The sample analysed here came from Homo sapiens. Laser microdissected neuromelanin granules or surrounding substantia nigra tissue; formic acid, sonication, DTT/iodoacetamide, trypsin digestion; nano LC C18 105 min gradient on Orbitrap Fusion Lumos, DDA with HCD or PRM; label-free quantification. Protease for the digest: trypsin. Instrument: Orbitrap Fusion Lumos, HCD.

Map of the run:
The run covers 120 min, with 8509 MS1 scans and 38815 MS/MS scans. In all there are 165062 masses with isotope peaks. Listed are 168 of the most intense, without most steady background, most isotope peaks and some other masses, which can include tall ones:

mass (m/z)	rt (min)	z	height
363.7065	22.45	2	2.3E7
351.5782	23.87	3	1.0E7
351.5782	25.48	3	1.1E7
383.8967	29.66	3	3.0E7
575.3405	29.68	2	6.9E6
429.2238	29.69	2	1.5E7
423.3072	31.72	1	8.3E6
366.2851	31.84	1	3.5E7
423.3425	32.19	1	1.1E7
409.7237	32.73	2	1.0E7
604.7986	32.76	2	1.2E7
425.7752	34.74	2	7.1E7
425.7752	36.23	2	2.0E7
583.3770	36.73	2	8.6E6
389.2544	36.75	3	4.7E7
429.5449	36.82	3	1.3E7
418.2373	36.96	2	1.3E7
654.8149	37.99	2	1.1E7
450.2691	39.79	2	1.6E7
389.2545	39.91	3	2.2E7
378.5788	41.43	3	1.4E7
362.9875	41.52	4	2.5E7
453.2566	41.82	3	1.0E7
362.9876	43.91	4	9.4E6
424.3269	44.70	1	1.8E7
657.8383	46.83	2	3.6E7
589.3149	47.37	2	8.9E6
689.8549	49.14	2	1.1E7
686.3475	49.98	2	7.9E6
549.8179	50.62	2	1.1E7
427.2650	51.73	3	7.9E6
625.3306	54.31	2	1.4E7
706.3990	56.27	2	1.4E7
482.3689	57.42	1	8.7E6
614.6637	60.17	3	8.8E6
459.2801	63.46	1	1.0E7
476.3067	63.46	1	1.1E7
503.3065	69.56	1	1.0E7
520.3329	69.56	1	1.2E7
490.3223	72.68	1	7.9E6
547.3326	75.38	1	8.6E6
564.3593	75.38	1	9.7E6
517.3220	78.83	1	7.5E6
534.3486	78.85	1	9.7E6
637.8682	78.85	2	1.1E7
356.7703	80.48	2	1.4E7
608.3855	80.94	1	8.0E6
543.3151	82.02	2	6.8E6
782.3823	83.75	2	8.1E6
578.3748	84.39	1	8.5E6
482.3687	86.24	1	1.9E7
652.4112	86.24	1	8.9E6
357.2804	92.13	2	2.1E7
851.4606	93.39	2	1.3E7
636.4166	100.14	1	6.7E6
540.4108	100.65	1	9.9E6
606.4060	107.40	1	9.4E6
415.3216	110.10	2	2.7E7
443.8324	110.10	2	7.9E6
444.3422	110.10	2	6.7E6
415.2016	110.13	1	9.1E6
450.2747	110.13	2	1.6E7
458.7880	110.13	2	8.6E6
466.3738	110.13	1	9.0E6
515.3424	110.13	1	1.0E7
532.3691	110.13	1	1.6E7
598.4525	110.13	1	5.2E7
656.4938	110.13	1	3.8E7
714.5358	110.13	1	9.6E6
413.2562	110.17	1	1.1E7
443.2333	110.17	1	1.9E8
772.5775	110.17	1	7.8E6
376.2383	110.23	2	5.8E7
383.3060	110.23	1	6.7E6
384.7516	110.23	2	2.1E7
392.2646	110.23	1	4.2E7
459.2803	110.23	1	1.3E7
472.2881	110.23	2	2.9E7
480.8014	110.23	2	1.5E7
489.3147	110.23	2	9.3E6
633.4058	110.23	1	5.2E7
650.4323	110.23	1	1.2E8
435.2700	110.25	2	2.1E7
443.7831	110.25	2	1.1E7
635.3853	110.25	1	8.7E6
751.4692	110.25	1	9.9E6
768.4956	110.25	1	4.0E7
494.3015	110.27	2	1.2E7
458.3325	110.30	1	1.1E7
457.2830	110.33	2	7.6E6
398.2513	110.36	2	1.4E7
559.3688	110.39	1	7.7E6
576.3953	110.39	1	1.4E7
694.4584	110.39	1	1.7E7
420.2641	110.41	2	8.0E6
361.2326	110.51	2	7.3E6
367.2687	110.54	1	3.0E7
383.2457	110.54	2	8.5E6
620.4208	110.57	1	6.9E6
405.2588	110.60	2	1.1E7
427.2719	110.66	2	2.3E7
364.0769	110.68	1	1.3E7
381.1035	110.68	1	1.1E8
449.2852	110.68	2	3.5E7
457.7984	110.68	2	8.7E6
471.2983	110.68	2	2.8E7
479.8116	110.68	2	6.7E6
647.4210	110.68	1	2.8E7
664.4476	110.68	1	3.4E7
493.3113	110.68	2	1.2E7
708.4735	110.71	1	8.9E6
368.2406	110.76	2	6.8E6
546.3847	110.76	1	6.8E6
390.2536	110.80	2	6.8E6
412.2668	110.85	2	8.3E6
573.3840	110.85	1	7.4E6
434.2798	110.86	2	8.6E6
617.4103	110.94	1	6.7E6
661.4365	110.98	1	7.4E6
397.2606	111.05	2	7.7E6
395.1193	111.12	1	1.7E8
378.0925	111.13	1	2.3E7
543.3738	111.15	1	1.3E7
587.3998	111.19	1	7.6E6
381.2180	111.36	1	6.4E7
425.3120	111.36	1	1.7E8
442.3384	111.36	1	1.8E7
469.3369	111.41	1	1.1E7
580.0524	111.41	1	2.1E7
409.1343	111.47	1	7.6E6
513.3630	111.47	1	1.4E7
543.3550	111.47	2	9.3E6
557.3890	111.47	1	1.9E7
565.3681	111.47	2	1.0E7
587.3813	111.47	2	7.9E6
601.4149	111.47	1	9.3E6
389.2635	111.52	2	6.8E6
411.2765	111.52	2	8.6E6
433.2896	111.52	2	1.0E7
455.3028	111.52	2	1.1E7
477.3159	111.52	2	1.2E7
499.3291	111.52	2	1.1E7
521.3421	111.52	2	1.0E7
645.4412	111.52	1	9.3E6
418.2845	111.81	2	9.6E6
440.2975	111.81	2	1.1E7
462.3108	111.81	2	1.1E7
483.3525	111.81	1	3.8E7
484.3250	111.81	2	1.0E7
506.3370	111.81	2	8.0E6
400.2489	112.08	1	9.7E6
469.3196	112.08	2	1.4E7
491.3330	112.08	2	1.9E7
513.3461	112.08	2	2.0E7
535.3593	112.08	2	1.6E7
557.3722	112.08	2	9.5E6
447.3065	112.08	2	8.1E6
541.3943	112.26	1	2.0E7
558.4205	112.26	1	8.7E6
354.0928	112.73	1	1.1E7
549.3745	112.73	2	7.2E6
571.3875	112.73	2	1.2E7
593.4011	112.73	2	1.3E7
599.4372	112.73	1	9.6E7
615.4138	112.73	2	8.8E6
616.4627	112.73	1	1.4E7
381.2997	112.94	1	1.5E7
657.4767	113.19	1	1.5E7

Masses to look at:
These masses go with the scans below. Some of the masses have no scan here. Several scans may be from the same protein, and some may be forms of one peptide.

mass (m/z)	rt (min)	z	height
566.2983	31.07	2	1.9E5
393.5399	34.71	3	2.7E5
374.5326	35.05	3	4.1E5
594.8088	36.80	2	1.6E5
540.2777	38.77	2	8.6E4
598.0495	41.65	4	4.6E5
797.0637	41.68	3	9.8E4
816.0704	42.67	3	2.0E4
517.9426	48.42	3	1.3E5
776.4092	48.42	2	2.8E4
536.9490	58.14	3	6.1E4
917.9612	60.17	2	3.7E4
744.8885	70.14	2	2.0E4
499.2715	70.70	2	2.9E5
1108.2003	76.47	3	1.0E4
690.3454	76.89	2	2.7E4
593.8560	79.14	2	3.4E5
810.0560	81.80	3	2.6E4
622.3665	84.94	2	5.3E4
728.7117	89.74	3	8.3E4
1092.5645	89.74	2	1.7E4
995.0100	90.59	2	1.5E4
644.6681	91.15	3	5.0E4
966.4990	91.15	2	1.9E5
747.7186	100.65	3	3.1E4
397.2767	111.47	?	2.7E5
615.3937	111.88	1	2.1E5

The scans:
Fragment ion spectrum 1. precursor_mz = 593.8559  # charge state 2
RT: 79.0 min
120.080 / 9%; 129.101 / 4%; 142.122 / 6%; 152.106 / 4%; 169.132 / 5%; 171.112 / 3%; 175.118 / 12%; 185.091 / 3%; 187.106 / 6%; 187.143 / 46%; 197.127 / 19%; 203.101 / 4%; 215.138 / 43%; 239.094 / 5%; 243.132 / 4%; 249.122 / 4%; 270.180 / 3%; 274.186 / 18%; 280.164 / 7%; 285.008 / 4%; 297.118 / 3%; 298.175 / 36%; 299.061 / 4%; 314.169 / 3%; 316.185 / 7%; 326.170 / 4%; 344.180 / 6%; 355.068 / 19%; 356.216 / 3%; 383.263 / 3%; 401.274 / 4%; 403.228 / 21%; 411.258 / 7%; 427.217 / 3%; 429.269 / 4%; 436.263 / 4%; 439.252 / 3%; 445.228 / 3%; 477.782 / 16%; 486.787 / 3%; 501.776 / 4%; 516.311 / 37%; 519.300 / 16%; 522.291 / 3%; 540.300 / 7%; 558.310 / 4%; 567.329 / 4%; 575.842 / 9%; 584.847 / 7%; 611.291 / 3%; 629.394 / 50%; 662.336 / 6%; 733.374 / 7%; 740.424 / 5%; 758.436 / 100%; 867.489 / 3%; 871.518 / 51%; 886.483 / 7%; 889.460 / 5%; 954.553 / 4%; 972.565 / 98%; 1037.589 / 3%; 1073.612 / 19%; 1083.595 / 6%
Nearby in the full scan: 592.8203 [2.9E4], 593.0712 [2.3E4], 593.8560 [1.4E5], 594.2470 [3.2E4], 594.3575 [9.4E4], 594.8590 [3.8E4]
Peaks accounted for: 175.12: y1, 185.09: int(TT-H2O), 187.14: a2, 197.13: b2-H2O, 203.10: int(TT), 215.14: b2, 243.13: int(LE), 274.19: y2, 298.18: b3-H2O, 316.19: b3, 326.17: int(TLE-H2O), 344.18: int(TLE), 356.22: int(LEL), 401.27: a4, 403.23: y3, 411.26: b4-H2O, 429.27: b4, 436.26: y7++, 445.23: int(TTLE), 477.78: y8-H2O++, 486.79: y8++, 516.31: y4, 540.30: b5-H2O, 558.31: b5, 584.85: p-H2O++, 629.39: y5, 740.42: y6-H2O, 758.44: y6, 871.52: y7, 954.55: y8-H2O, 972.57: y8, 1073.61: y9
Call: LTTLELLEVR (confidence 0.99)
Protein: Spectrin beta chain, non-erythrocytic 1 (SPTBN1, Q01082)

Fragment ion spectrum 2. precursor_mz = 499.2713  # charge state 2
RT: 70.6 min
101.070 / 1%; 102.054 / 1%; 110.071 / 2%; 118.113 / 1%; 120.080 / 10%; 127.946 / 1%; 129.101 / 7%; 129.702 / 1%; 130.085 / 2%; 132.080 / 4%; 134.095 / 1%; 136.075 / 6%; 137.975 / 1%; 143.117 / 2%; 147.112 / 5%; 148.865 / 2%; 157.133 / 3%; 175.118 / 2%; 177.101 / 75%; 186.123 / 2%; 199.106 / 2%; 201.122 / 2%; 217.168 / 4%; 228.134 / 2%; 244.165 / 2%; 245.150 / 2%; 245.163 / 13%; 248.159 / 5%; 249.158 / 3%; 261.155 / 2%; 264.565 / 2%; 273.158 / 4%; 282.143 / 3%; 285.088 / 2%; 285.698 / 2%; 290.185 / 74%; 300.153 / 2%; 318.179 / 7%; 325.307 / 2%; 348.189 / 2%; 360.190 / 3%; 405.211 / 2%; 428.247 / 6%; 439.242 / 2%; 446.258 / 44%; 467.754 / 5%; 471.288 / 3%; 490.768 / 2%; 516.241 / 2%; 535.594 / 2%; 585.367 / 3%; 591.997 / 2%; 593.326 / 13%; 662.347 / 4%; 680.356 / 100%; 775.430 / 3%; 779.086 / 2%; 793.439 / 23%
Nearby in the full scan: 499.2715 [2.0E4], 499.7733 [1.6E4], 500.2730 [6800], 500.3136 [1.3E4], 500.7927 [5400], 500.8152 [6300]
Peaks accounted for: 102.05: imm. E, 120.08: imm. F, 129.10: y1-H2O, 130.09: y1-NH3, 136.08: imm. Y, 147.11: y1, 177.10: a2, 290.19: a3, 318.18: b3, 405.21: int(YGLA), 662.35: y6-H2O, 680.36: y6, 775.43: y7-H2O, 793.44: y7
Call: FGLYGLAEK (confidence 0.65)
Protein: Putative ATP-dependent RNA helicase TDRD12 (TDRD12, Q587J7), if the peptide is right

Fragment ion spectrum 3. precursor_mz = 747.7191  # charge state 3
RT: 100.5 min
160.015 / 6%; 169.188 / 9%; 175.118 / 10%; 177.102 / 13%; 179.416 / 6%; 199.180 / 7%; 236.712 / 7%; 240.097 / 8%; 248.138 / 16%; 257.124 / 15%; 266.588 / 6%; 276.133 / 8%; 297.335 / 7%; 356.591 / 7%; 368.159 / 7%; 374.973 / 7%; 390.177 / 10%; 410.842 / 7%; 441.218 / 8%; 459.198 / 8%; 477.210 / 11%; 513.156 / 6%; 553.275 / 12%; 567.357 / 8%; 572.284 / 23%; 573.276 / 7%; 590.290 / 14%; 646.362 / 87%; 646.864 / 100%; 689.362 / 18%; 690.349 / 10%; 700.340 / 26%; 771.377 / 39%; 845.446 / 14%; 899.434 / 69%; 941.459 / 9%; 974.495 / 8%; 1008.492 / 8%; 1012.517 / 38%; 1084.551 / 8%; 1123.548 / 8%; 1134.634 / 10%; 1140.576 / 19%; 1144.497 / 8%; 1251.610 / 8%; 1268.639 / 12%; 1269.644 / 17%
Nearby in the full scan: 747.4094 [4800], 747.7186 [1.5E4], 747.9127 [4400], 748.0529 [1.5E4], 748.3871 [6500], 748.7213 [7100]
Peaks accounted for: 175.12: y1, 177.10: a1, 248.14: a2, 257.12: int(QQ), 276.13: b2, 390.18: b3, 441.22: y7-H2O++, 459.20: b4-H2O, 477.21: b4, 553.28: y4, 572.28: b5-H2O, 590.29: b5, 689.36: b6, 700.34: y5, 771.38: y6, 845.45: b8, 899.43: y7, 974.50: y17-H2O++, 1012.52: y8, 1084.55: b10-NH3, 1123.55: y9-NH3, 1140.58: y9, 1251.61: y10-NH3, 1268.64: y10, 1269.64: y10 13C
Call: [+57.0215]-FANSLVGVQQQLQAFNTYR (confidence 0.70)
Protein: Spectrin beta chain, non-erythrocytic 1 (SPTBN1, Q01082), if the peptide is right

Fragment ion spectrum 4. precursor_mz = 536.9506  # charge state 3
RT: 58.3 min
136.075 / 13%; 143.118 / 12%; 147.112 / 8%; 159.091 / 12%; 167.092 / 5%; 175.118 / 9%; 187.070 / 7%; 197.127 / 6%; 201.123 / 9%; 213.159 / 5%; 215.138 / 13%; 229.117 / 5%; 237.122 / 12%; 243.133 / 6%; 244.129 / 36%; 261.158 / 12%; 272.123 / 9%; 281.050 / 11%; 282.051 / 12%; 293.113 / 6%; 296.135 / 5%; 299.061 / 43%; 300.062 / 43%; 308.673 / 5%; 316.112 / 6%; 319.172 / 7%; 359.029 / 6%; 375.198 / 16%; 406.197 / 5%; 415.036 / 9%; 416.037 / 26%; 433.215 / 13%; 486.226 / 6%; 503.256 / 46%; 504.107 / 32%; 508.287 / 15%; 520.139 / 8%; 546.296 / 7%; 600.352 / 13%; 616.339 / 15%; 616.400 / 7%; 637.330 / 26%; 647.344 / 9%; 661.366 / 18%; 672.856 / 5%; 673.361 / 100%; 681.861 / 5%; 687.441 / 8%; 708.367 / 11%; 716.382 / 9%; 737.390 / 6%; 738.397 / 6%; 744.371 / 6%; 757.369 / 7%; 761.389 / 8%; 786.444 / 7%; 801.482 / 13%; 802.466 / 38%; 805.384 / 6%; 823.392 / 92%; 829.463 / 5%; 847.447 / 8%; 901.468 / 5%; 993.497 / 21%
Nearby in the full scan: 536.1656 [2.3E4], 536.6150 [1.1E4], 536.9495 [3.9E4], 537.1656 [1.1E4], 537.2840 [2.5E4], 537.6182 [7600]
Peaks accounted for: 167.09: a1, 175.12: y1, 187.07: int(AD), 197.13: int(TL-H2O), 201.12: int(VE-CO), 213.16: int(LV), 215.14: int(TL), 229.12: int(VE), 296.14: b2, 308.67: y5++, 316.11: int(EAD), 319.17: b5++, 375.20: y3, 486.23: y4-NH3, 503.26: y4, 508.29: b4, 616.34: y5, 637.33: b5, 673.36: y6, 708.37: b6, 786.44: y7, 805.38: b7-H2O, 823.39: b7, 901.47: y8, 993.50: b9
Call: H[+57.0215]TLVEADIGIQAER (confidence 0.40) or [+57.0215]-HTLVEADIGIQAER (confidence 0.30)
The fragments leave the site open.
Protein: Spectrin beta chain, non-erythrocytic 1 (SPTBN1, Q01082), if the peptide is right

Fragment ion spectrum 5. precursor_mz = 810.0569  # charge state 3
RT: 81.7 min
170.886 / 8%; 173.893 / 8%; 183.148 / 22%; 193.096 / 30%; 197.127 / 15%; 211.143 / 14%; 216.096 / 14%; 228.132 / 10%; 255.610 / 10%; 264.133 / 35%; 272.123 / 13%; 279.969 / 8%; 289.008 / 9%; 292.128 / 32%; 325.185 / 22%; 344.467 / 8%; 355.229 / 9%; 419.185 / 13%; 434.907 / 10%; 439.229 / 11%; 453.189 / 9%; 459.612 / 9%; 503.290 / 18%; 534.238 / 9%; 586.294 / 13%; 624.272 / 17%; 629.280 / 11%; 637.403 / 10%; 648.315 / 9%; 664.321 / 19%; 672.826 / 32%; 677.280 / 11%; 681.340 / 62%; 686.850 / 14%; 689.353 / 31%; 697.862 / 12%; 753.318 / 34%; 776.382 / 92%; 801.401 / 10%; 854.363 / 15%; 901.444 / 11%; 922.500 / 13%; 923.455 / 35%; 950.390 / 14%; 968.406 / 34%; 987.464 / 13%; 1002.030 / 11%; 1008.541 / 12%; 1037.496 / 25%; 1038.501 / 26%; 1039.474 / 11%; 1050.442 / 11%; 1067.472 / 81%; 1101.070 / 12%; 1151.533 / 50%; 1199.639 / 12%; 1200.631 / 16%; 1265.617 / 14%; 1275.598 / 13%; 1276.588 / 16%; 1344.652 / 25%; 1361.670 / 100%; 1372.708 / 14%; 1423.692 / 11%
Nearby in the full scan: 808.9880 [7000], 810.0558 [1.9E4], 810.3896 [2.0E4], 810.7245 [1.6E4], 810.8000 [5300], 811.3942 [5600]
Peaks accounted for: 183.15: int(PL-CO), 193.10: a1, 197.13: int(VP), 211.14: int(PL), 216.10: int(TN), 228.13: int(LN), 264.13: a2, 292.13: b2, 325.19: int(PLN), 439.23: int(PLNN), 503.29: y4, 586.29: int(PLNNF), 624.27: b5, 672.83: y12-NH3++, 681.34: y12++, 689.35: y6, 753.32: b6, 776.38: y7, 854.36: b7, 923.46: y8, 950.39: b8-H2O, 968.41: b8, 1037.50: y9, 1038.50: y9 13C, 1039.47: a9, 1050.44: b9-NH3, 1067.47: b9, 1151.53: y10, 1344.65: y12-NH3, 1361.67: y12
Call: [+57.0215]-YAFGQETNVPLNNFSADQVTR (confidence 0.65)
Protein: NADH dehydrogenase [ubiquinone] 1 alpha subcomplex subunit 2 (NDUFA2, O43678), if the peptide is right

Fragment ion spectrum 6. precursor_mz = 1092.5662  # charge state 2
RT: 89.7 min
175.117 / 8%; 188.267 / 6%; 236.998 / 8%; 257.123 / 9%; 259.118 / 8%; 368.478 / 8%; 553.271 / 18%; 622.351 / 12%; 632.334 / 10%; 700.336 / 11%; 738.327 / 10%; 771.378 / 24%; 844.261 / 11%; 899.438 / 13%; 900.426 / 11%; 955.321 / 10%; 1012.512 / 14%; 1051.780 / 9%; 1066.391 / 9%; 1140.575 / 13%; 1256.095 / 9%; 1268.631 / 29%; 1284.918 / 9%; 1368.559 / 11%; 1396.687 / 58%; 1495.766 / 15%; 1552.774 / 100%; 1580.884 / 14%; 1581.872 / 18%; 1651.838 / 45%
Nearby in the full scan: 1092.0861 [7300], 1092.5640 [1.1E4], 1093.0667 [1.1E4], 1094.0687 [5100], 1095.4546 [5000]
Peaks accounted for: 175.12: y1, 257.12: int(QQ), 553.27: y4, 632.33: b6, 700.34: y5, 771.38: y6, 899.44: y7, 1012.51: y8, 1140.58: y9, 1268.63: y10, 1396.69: y11, 1495.77: y12, 1552.77: y13, 1651.84: y14
Call: FANSLVGVQQQLQAFNTYR (confidence 0.99)
Protein: Spectrin beta chain, non-erythrocytic 1 (SPTBN1, Q01082)

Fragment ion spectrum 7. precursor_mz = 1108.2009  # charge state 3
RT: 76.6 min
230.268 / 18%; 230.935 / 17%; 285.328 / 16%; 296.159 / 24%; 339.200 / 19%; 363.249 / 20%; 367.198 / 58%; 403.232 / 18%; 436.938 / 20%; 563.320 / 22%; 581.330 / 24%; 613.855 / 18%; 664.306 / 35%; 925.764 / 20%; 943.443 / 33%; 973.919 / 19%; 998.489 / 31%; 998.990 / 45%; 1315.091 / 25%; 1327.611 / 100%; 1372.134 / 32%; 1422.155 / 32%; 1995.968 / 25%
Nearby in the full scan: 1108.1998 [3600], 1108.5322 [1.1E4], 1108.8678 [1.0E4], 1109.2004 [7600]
Peaks accounted for: 296.16: b3, 339.20: a4, 367.20: b4, 563.32: b6-H2O, 581.33: b6, 664.31: y13++, 943.44: y9, 998.49: b18++, 998.99: b18++ 13C, 1315.09: y24++, 1327.61: y13, 1422.16: y26++, 1995.97: b18
Call: [-17.0265]-QLAALTLEDEEEVKKEADPGETPSEAPSEAR (confidence 0.60)
Protein: 1-phosphatidylinositol 4,5-bisphosphate phosphodiesterase beta-1 (PLCB1, Q9NQ66), if the peptide is right

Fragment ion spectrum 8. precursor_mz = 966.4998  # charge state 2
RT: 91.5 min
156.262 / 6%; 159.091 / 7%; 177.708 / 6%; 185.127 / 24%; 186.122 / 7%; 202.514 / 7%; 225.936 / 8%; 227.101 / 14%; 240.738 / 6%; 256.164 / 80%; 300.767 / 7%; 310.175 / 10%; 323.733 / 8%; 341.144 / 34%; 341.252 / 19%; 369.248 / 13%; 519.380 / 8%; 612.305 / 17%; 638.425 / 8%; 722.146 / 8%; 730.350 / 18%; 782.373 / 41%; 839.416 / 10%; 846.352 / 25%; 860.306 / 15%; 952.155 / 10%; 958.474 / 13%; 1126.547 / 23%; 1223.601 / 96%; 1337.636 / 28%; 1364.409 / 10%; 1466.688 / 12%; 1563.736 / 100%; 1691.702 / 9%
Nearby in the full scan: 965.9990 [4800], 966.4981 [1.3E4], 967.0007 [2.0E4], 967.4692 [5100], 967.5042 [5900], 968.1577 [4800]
Peaks accounted for: 159.09: imm. W, 185.13: b2, 227.10: int(PE), 256.16: b3, 310.18: y2, 341.14: int(PEN), 341.25: a4, 369.25: b4, 612.31: y10++, 730.35: y5, 782.37: y13++, 1126.55: y9, 1223.60: y10, 1337.64: y11, 1466.69: y12, 1563.74: y13
Call: LAALPENPPAIDWAYYK (confidence 0.99)
Protein: ATP synthase peripheral stalk subunit d, mitochondrial (ATP5PD, O75947)

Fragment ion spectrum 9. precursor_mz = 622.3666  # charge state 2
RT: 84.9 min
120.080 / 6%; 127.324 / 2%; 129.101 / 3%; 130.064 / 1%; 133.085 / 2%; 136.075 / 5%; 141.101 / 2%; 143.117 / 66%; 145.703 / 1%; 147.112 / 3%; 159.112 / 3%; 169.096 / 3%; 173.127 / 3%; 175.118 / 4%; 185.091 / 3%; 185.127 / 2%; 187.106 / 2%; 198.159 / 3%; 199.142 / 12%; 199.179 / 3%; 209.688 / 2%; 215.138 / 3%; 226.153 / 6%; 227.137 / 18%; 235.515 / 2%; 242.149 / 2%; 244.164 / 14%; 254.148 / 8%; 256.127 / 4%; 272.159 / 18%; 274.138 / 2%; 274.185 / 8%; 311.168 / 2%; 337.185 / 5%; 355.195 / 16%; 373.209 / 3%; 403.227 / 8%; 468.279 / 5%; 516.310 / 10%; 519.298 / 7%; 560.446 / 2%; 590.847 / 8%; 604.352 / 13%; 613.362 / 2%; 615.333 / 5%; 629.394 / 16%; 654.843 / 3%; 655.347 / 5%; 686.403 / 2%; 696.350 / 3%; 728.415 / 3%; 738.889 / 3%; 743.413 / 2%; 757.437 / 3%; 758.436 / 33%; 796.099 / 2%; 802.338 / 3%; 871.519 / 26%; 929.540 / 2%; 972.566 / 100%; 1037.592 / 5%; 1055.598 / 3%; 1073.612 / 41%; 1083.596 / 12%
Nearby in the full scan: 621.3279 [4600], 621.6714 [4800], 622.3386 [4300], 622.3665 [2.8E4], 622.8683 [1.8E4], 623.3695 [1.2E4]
Compared with scan 1, this peptide measures about 57.02 Da heavier. The peaks in common include that scan's y2, y3, y4, y5, y6, y7, y8 and y9. Moved by the same mass: that scan's b2 to 272.16, b3 to 373.21, b5 to 615.33.
Peaks accounted for: 143.12: a1, 175.12: y1, 215.14: int(TL), 244.16: a2, 254.15: b2-H2O, 272.16: b2, 274.19: y2, 355.20: b3-H2O, 373.21: b3, 403.23: y3, 468.28: b4-H2O, 516.31: y4, 613.36: p-H2O++, 615.33: b5, 629.39: y5, 728.42: b6, 758.44: y6, 871.52: y7, 972.57: y8, 1055.60: y9-H2O, 1073.61: y9
Call: [+57.0215]-LTTLELLEVR (confidence 0.80)
Protein: Spectrin beta chain, non-erythrocytic 1 (SPTBN1, Q01082), if the peptide is right

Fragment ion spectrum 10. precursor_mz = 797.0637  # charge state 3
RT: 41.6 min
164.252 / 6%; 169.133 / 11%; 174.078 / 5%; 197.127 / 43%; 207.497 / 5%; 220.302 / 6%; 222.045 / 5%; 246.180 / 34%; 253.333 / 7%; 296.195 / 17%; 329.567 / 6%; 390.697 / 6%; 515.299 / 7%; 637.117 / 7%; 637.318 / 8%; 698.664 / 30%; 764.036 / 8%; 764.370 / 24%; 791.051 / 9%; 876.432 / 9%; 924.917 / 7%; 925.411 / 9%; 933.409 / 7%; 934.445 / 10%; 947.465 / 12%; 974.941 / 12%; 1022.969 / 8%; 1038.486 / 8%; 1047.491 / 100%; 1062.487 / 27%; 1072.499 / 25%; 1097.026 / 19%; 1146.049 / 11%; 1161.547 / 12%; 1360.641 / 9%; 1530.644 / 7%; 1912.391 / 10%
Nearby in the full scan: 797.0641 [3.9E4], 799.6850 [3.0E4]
Peaks accounted for: 169.13: a2, 197.13: b2, 246.18: y2, 296.20: b3, 637.32: b6, 698.66: y18+++, 764.04: y20+++, 791.05: p-H2O+++, 876.43: y7, 934.45: y16++, 947.47: y8, 1038.49: y18-H2O++, 1047.49: y18++, 1062.49: y9, 1072.50: b19++, 1097.03: y19++, 1161.55: y10, 1360.64: y12
Call: VPVPEDKYTAQVDAEEKEDVK (confidence 0.99)
Protein: ATP synthase peripheral stalk subunit d, mitochondrial (ATP5PD, O75947)

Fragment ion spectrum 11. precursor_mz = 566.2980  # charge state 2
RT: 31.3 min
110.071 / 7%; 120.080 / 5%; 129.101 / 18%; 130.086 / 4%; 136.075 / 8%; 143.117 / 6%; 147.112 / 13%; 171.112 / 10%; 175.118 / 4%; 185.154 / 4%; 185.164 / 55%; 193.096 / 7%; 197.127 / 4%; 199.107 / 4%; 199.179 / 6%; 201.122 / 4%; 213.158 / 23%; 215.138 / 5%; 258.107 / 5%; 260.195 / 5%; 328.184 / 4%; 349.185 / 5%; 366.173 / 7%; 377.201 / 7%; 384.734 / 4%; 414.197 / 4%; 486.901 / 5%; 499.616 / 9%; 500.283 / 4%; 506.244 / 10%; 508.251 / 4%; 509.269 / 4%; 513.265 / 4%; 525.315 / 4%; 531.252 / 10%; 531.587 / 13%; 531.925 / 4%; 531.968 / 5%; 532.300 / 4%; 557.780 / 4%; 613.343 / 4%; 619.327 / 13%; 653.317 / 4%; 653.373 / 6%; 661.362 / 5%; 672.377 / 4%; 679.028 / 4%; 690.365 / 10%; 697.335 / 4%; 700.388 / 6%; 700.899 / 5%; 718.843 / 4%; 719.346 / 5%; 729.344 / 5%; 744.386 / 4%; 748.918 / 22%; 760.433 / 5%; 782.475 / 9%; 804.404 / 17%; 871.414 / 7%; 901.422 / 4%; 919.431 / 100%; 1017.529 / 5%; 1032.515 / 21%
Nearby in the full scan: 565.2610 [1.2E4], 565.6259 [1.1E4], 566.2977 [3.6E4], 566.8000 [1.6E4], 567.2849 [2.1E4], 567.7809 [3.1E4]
Peaks accounted for: 129.10: y1-H2O, 130.09: y1-NH3, 147.11: y1, 185.16: a2, 213.16: b2, 328.18: b3, 377.20: y3, 414.20: int(LDNA), 506.24: y4, 508.25: y9-NH3++, 513.27: b5, 557.78: p-NH3++, 619.33: y5, 690.37: y6, 804.40: y7, 901.42: y8-H2O, 919.43: y8, 1032.52: y9
Call: VLDNAIETEK (confidence 0.99)
Protein: Spectrin beta chain, non-erythrocytic 1 (SPTBN1, Q01082)

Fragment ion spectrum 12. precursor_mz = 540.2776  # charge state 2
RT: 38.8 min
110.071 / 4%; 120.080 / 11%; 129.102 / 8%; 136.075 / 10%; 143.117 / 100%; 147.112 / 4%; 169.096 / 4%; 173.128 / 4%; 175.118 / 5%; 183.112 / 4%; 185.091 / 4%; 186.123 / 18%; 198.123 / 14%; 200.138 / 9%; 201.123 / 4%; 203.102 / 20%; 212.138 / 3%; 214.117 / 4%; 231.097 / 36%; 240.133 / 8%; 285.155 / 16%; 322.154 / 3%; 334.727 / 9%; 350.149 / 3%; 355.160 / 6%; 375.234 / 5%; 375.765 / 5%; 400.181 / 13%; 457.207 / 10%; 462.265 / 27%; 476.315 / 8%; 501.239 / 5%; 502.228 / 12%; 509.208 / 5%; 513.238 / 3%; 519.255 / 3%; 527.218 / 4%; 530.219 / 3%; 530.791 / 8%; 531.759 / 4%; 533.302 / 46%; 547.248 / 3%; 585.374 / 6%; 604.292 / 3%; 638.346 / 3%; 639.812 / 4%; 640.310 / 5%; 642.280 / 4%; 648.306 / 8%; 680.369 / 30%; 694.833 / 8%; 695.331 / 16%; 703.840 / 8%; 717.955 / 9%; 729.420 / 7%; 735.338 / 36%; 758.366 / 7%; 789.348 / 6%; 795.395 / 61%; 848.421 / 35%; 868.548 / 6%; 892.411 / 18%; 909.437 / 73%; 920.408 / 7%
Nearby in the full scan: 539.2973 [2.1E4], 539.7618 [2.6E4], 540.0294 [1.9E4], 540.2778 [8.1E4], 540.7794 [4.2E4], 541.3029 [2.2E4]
Peaks accounted for: 120.08: imm. F, 143.12: a1, 173.13: int(TV-CO), 175.12: y1, 183.11: int(TV-H2O), 201.12: int(TV), 285.16: b2, 375.23: y3, 400.18: b3, 462.27: y4, 519.26: a4, 530.22: b4-NH3, 531.76: p-NH3++, 533.30: y5, 547.25: b4, 680.37: y6, 795.40: y7, 892.41: y8-NH3, 909.44: y8
Call: [+57.0215]-LNDFASTVR (confidence 0.85)
Protein: Cytochrome c oxidase subunit 5A, mitochondrial (COX5A, P20674)

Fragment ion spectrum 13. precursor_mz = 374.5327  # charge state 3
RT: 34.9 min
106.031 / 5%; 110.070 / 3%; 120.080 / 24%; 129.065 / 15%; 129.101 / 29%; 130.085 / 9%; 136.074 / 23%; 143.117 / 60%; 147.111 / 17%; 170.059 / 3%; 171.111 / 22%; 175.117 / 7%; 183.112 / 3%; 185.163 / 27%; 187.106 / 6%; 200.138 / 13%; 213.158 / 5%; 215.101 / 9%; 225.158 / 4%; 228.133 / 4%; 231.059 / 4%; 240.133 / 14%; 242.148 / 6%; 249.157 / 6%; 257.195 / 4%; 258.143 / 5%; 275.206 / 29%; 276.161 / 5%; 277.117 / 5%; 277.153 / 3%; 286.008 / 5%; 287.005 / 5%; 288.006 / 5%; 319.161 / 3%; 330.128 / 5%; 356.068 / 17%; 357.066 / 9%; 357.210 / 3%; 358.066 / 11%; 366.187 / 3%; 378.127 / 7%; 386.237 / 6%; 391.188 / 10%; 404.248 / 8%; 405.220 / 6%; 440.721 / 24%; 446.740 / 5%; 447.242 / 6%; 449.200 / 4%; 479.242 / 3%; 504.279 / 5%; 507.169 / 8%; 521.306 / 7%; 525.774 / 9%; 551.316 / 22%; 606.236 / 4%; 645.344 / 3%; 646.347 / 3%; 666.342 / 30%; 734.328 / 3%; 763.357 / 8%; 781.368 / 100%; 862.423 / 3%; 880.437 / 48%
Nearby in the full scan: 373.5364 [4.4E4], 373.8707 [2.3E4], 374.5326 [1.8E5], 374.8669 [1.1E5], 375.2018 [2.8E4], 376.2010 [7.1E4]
Peaks accounted for: 120.08: imm. F, 129.07: b2, 129.10: y1-H2O, 130.09: y1-NH3, 143.12: int(GL-CO), 147.11: y1, 171.11: int(GL), 185.16: int(LV-CO), 187.11: int(VD-CO), 213.16: int(LV), 215.10: int(VD), 231.06: int(DD), 240.13: int(EK-H2O), 242.15: b3, 257.20: y2-H2O, 258.14: int(EK), 275.21: y2, 276.16: y4++, 277.12: int(FE), 330.13: int(VDD), 378.13: int(DDF), 386.24: y3-H2O, 391.19: y6++, 404.25: y3, 440.72: y7++, 507.17: int(DDFE), 525.77: y9++, 551.32: y4, 666.34: y5, 763.36: y6-H2O, 781.37: y6, 862.42: y7-H2O, 880.44: y7
Call: AGLVDDFEKK (confidence 0.99)
Protein: ATP synthase peripheral stalk subunit d, mitochondrial (ATP5PD, O75947)

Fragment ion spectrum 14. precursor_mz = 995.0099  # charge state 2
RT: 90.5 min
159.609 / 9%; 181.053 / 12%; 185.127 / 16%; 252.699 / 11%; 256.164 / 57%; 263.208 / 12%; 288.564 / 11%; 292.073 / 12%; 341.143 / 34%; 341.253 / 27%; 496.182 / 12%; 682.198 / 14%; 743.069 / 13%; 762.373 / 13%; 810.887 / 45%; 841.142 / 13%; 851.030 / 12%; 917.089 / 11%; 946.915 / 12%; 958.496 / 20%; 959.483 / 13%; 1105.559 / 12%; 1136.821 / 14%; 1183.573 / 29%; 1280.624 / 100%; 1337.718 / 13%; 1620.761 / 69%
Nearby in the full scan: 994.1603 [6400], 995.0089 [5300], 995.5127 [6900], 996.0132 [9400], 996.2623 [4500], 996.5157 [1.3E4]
Peaks accounted for: 185.13: b2, 256.16: b3, 341.14: int(PEN), 810.89: y13++, 1183.57: y9, 1280.62: y10, 1620.76: y13
Call: LAALPENPPAID[+57.0215]WAYYK (confidence 0.35)
Protein: ATP synthase peripheral stalk subunit d, mitochondrial (ATP5PD, O75947), if the peptide is right

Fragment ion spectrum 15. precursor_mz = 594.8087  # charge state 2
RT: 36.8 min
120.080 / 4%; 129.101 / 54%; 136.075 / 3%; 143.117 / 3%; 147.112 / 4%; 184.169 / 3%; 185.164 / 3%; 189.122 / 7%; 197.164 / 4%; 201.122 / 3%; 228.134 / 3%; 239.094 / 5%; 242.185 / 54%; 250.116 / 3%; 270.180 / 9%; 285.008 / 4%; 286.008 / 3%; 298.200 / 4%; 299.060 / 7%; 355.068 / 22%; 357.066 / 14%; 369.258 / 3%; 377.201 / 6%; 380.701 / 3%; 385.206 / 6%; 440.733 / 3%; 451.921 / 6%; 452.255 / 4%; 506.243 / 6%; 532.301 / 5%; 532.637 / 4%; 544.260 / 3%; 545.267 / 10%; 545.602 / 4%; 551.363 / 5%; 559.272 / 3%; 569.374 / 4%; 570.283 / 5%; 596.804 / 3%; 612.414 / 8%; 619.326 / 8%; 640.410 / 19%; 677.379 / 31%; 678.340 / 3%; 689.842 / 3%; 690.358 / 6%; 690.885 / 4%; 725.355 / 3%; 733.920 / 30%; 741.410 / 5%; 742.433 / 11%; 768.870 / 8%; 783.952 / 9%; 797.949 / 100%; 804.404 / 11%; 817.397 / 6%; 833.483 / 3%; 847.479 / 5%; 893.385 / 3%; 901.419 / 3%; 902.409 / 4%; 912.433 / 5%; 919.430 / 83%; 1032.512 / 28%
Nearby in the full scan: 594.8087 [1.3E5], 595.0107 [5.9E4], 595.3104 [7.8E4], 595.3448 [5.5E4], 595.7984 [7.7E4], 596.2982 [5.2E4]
Compared with scan 11, the neutral mass is about 57.02 Da heavier. The peaks in common include scan 11's y1, y3, y4, y5, y6, y7, y8 and y9. Shifted by that mass: that scan's b2 to 270.18, b3 to 385.21, b5 to 570.28.
Peaks accounted for: 129.10: a1, 147.11: y1, 242.19: a2, 270.18: b2, 377.20: y3, 385.21: b3, 506.24: y4, 570.28: b5, 619.33: y5, 690.36: y6, 804.40: y7, 901.42: y8-H2O, 902.41: y8-NH3, 919.43: y8, 1032.51: y9
Call: [+57.0215]-VLDNAIETEK (confidence 0.70)
Protein: Spectrin beta chain, non-erythrocytic 1 (SPTBN1, Q01082), if the peptide is right

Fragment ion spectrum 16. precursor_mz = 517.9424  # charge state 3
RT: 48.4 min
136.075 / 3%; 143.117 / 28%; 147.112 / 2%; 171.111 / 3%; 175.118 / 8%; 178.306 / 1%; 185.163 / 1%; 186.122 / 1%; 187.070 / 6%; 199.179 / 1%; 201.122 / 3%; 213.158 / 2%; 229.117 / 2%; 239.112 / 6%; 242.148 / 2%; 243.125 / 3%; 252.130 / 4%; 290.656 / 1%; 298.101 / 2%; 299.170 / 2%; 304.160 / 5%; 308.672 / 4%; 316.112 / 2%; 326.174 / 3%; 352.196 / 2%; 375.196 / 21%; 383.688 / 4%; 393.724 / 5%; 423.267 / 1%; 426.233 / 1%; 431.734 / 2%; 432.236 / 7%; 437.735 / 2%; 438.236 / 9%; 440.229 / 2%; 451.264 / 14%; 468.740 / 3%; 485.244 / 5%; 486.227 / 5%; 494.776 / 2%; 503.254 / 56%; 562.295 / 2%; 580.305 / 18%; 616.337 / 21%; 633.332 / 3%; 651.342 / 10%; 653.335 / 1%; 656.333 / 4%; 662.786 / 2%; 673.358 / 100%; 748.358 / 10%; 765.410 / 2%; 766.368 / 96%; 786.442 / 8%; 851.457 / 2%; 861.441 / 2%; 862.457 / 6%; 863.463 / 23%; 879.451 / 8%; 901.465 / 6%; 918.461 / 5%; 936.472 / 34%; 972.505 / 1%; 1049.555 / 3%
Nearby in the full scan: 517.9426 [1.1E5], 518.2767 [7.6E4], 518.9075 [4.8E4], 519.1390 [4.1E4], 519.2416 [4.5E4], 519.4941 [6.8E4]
Peaks accounted for: 143.12: int(IG-CO), 171.11: int(IG), 175.12: y1, 185.16: int(LV-CO), 187.07: int(AD), 201.12: int(VE-CO), 213.16: int(LV), 229.12: int(VE), 239.11: b2, 242.15: int(IQ), 243.13: y4-H2O++, 252.13: y4++, 290.66: b5++, 298.10: int(EAD-H2O), 299.17: int(GIQ), 304.16: y2, 308.67: y5++, 316.11: int(EAD), 326.17: b6++, 352.20: b3, 375.20: y3, 383.69: b7++, 393.72: y7++, 423.27: a4, 440.23: b8++, 451.26: b4, 468.74: b9++, 485.24: y4-H2O, 486.23: y4-NH3, 503.25: y4, 562.30: b5-H2O, 580.31: b5, 616.34: y5, 633.33: b6-H2O, 651.34: b6, 656.33: y6-NH3, 673.36: y6, 748.36: b7-H2O, 766.37: b7, 786.44: y7, 851.46: a8, 861.44: b8-H2O, 879.45: b8, 901.47: y8, 918.46: b9-H2O, 936.47: b9, 972.51: y9, 1049.56: b10
Call: HTLVEADIGIQAER (confidence 0.99)
Protein: Spectrin beta chain, non-erythrocytic 1 (SPTBN1, Q01082)

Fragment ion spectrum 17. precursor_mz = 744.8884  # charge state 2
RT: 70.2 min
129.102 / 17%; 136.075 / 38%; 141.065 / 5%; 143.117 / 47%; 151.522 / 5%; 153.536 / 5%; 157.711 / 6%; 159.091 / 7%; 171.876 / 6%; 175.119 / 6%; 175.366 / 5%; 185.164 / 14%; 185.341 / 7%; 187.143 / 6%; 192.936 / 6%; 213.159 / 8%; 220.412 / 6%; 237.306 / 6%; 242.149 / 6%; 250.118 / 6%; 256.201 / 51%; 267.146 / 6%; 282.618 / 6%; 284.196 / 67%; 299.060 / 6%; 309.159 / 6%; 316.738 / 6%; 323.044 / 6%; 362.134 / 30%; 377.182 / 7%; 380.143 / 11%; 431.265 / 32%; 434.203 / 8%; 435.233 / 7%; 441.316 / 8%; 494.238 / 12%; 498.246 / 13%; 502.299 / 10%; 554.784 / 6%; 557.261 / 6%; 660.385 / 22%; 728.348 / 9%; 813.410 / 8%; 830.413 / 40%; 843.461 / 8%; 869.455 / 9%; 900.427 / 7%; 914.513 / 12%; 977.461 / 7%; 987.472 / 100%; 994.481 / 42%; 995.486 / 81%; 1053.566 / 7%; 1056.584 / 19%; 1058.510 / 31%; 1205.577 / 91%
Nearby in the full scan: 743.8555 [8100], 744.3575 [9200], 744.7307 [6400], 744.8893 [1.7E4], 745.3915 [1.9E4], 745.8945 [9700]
Peaks accounted for: 143.12: a1, 175.12: y1, 256.20: a2, 284.20: b2, 431.27: b3, 494.24: y9++, 502.30: b4, 987.47: y9, 1058.51: y10, 1205.58: y11
Call: [+57.0215]-ILFAPGSEEAIER (confidence 0.25)
Protein: Kinesin-like protein KIF1A (KIF1A, Q12756), if the peptide is right

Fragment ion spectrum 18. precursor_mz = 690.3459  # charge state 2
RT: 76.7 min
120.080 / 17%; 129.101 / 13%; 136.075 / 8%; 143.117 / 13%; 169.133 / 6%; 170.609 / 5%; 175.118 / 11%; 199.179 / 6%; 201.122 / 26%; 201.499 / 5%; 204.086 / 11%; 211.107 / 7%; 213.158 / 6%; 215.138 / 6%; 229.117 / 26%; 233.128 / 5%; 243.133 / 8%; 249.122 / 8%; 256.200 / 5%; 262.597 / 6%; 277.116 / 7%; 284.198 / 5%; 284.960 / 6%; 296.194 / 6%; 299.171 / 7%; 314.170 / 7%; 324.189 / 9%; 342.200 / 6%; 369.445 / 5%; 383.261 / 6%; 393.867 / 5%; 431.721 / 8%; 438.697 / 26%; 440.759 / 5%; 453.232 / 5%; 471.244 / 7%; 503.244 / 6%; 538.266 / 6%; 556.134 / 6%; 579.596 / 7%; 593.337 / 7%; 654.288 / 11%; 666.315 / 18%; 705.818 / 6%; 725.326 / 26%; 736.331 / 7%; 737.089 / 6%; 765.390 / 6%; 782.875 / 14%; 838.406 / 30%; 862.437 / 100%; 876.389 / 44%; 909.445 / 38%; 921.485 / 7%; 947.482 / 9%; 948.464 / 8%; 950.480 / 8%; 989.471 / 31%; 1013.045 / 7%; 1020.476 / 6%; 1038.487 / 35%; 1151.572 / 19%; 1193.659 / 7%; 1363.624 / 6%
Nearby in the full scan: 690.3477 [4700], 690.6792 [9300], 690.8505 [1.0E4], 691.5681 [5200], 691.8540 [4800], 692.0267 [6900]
Peaks accounted for: 120.08: imm. F, 129.10: y1-H2O, 201.12: a2, 211.11: b2-H2O, 229.12: b2, 314.17: int(IEA), 324.19: b3-H2O, 342.20: b3, 453.23: b4-H2O, 471.24: b4, 654.29: y5, 725.33: y6, 838.41: y7, 909.45: y8, 1020.48: y9-H2O, 1038.49: y9, 1151.57: y10
Call: EVIEAIAEC[+57.0215]AFK (confidence 0.99)
Protein: 1-phosphatidylinositol 4,5-bisphosphate phosphodiesterase beta-1 (PLCB1, Q9NQ66)

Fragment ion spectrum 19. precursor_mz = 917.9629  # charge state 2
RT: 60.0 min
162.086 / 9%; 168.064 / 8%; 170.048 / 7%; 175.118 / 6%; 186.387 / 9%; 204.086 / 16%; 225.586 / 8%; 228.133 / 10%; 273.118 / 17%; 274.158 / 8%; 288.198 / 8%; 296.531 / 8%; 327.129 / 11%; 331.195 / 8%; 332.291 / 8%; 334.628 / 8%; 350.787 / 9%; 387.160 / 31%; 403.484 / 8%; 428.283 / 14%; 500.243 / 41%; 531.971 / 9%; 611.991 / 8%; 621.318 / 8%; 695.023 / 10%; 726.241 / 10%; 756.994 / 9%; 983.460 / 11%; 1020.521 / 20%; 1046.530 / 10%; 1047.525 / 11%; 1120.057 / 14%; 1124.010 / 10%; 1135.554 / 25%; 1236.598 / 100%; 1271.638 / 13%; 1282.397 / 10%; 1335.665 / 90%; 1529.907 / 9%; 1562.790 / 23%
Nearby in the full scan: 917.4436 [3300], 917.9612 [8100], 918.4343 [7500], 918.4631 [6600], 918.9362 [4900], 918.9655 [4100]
Peaks accounted for: 175.12: y1, 228.13: int(NI), 273.12: b2, 288.20: y2, 387.16: b3, 500.24: b4, 1020.52: y10, 1135.55: y11, 1236.60: y12, 1335.67: y13, 1562.79: y15
Call: [+57.0215]-SQNIVTDSSSLSAEAIR (confidence 0.65)
Protein: Spectrin beta chain, non-erythrocytic 1 (SPTBN1, Q01082), if the peptide is right

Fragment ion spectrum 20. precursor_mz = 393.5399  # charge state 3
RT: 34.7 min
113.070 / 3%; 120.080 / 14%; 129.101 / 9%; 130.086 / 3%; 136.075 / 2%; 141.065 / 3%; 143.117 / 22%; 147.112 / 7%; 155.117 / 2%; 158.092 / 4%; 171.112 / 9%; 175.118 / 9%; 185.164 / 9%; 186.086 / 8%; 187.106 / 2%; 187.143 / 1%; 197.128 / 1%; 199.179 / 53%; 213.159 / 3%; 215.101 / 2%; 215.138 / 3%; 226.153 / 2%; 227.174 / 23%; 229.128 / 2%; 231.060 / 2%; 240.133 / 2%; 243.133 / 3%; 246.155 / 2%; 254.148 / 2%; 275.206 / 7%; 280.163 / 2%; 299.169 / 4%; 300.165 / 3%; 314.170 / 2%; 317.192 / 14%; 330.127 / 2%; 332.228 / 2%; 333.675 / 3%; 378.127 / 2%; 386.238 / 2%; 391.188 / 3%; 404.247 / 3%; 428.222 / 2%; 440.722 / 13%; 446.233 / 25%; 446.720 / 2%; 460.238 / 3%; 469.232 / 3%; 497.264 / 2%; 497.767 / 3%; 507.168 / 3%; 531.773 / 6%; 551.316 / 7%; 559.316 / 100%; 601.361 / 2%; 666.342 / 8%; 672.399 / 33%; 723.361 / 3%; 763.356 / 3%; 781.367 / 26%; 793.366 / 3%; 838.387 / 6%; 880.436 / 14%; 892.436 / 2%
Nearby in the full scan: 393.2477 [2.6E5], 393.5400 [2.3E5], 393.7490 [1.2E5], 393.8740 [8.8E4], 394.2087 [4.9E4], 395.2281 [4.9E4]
Compared with scan 13, this peptide measures about 57.02 Da heavier. Shared peaks include scan 13's y2, y3, y4, y5, y6, y6++, y7 and y7++. Moved by the same mass: scan 13's b2 to 186.09, b3 to 299.17.
Peaks accounted for: 120.08: imm. F, 129.10: y1-H2O, 130.09: y1-NH3, 147.11: y1, 158.09: a2, 186.09: b2, 275.21: y2, 299.17: b3, 330.13: int(VDD), 333.68: y5++, 378.13: int(DDF), 386.24: y3-H2O, 391.19: y6++, 404.25: y3, 440.72: y7++, 497.26: y8++, 497.77: y8++ 13C, 507.17: int(DDFE), 551.32: y4, 666.34: y5, 763.36: y6-H2O, 781.37: y6, 880.44: y7
Call: [+57.0215]-AGLVDDFEKK (confidence 0.70)
Protein: ATP synthase peripheral stalk subunit d, mitochondrial (ATP5PD, O75947), if the peptide is right

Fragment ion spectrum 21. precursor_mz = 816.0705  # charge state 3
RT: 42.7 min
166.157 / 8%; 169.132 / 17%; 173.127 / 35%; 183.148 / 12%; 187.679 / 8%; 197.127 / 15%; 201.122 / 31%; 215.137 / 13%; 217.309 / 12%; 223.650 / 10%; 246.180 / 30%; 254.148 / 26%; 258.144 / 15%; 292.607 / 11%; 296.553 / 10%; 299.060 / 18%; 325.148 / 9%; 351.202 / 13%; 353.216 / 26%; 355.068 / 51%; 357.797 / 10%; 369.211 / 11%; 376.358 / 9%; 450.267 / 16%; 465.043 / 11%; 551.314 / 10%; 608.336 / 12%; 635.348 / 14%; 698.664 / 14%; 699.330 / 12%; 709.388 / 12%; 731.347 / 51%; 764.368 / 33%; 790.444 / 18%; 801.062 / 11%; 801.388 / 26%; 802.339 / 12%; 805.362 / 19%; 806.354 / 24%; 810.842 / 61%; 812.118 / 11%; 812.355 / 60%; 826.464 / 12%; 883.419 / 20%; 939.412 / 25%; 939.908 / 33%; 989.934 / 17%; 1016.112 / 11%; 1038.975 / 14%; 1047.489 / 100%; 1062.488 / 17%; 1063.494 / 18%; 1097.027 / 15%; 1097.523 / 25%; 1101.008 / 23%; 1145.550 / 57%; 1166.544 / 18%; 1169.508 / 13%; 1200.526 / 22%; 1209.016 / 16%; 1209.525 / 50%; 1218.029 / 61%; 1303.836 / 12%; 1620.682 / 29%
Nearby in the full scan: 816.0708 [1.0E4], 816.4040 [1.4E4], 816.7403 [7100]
Peaks accounted for: 246.18: y2, 254.15: b2, 353.22: b3, 450.27: b4, 698.66: y18+++, 731.35: y13++, 1038.98: y18-NH3++, 1047.49: y18++, 1062.49: y9, 1063.49: y9 13C, 1097.03: y19++, 1097.52: y19++ 13C, 1101.01: b19++, 1145.55: y20++
Call: [+57.0215]-VPVPEDKYTAQVDAEEKEDVK (confidence 0.35)
Protein: ATP synthase peripheral stalk subunit d, mitochondrial (ATP5PD, O75947), if the peptide is right

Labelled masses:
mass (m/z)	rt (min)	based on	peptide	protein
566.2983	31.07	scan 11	VLDNAIETEK	SPTBN1
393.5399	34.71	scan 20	[+57.0215]-AGLVDDFEKK (uncertain)	ATP5PD, if the peptide is right
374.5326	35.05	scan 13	AGLVDDFEKK	ATP5PD
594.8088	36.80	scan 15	[+57.0215]-VLDNAIETEK (uncertain)	SPTBN1, if the peptide is right
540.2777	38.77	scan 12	[+57.0215]-LNDFASTVR	COX5A
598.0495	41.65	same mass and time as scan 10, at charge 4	VPVPEDKYTAQVDAEEKEDVK	ATP5PD
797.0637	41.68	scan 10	VPVPEDKYTAQVDAEEKEDVK	ATP5PD
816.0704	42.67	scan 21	[+57.0215]-VPVPEDKYTAQVDAEEKEDVK (only a guess)	ATP5PD, if the peptide is right
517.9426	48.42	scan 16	HTLVEADIGIQAER	SPTBN1
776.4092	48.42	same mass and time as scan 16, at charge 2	HTLVEADIGIQAER	SPTBN1
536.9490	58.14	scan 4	H[+57.0215]TLVEADIGIQAER (only a guess)	SPTBN1, if the peptide is right
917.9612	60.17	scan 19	[+57.0215]-SQNIVTDSSSLSAEAIR (uncertain)	SPTBN1, if the peptide is right
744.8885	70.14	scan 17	[+57.0215]-ILFAPGSEEAIER (only a guess)	KIF1A, if the peptide is right
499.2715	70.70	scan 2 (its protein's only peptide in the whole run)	FGLYGLAEK (uncertain)	TDRD12, if the peptide is right (rests on one peptide)
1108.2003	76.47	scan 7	[-17.0265]-QLAALTLEDEEEVKKEADPGETPSEAPSEAR (uncertain)	PLCB1, if the peptide is right
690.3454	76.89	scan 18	EVIEAIAEC[+57.0215]AFK	PLCB1
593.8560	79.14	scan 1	LTTLELLEVR	SPTBN1
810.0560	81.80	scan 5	[+57.0215]-YAFGQETNVPLNNFSADQVTR (uncertain)	NDUFA2, if the peptide is right
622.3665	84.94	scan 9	[+57.0215]-LTTLELLEVR (uncertain)	SPTBN1, if the peptide is right
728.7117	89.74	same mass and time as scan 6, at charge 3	FANSLVGVQQQLQAFNTYR	SPTBN1
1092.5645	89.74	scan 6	FANSLVGVQQQLQAFNTYR	SPTBN1
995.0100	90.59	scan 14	LAALPENPPAID[+57.0215]WAYYK (only a guess)	ATP5PD, if the peptide is right
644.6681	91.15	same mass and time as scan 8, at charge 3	LAALPENPPAIDWAYYK	ATP5PD
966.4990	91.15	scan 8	LAALPENPPAIDWAYYK	ATP5PD
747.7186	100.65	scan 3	[+57.0215]-FANSLVGVQQQLQAFNTYR (uncertain)	SPTBN1, if the peptide is right
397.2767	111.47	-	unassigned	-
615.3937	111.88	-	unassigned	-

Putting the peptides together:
- Scans 1, 6, 11 and 16: 4 peptides of Spectrin beta chain, non-erythrocytic 1 (SPTBN1, Q01082). These scans cover residues 293-302, 330-348, 570-583 and 2079-2088 of its 2364 residues. Scans 3, 4, 9, 15 and 19 may belong here too.
- Scans 8, 10 and 13: 3 peptides of ATP synthase peripheral stalk subunit d, mitochondrial (ATP5PD, O75947). These scans cover residues 42-58, 64-73 and 79-99 of its 161 residues. Scans 14, 20 and 21 may belong here too.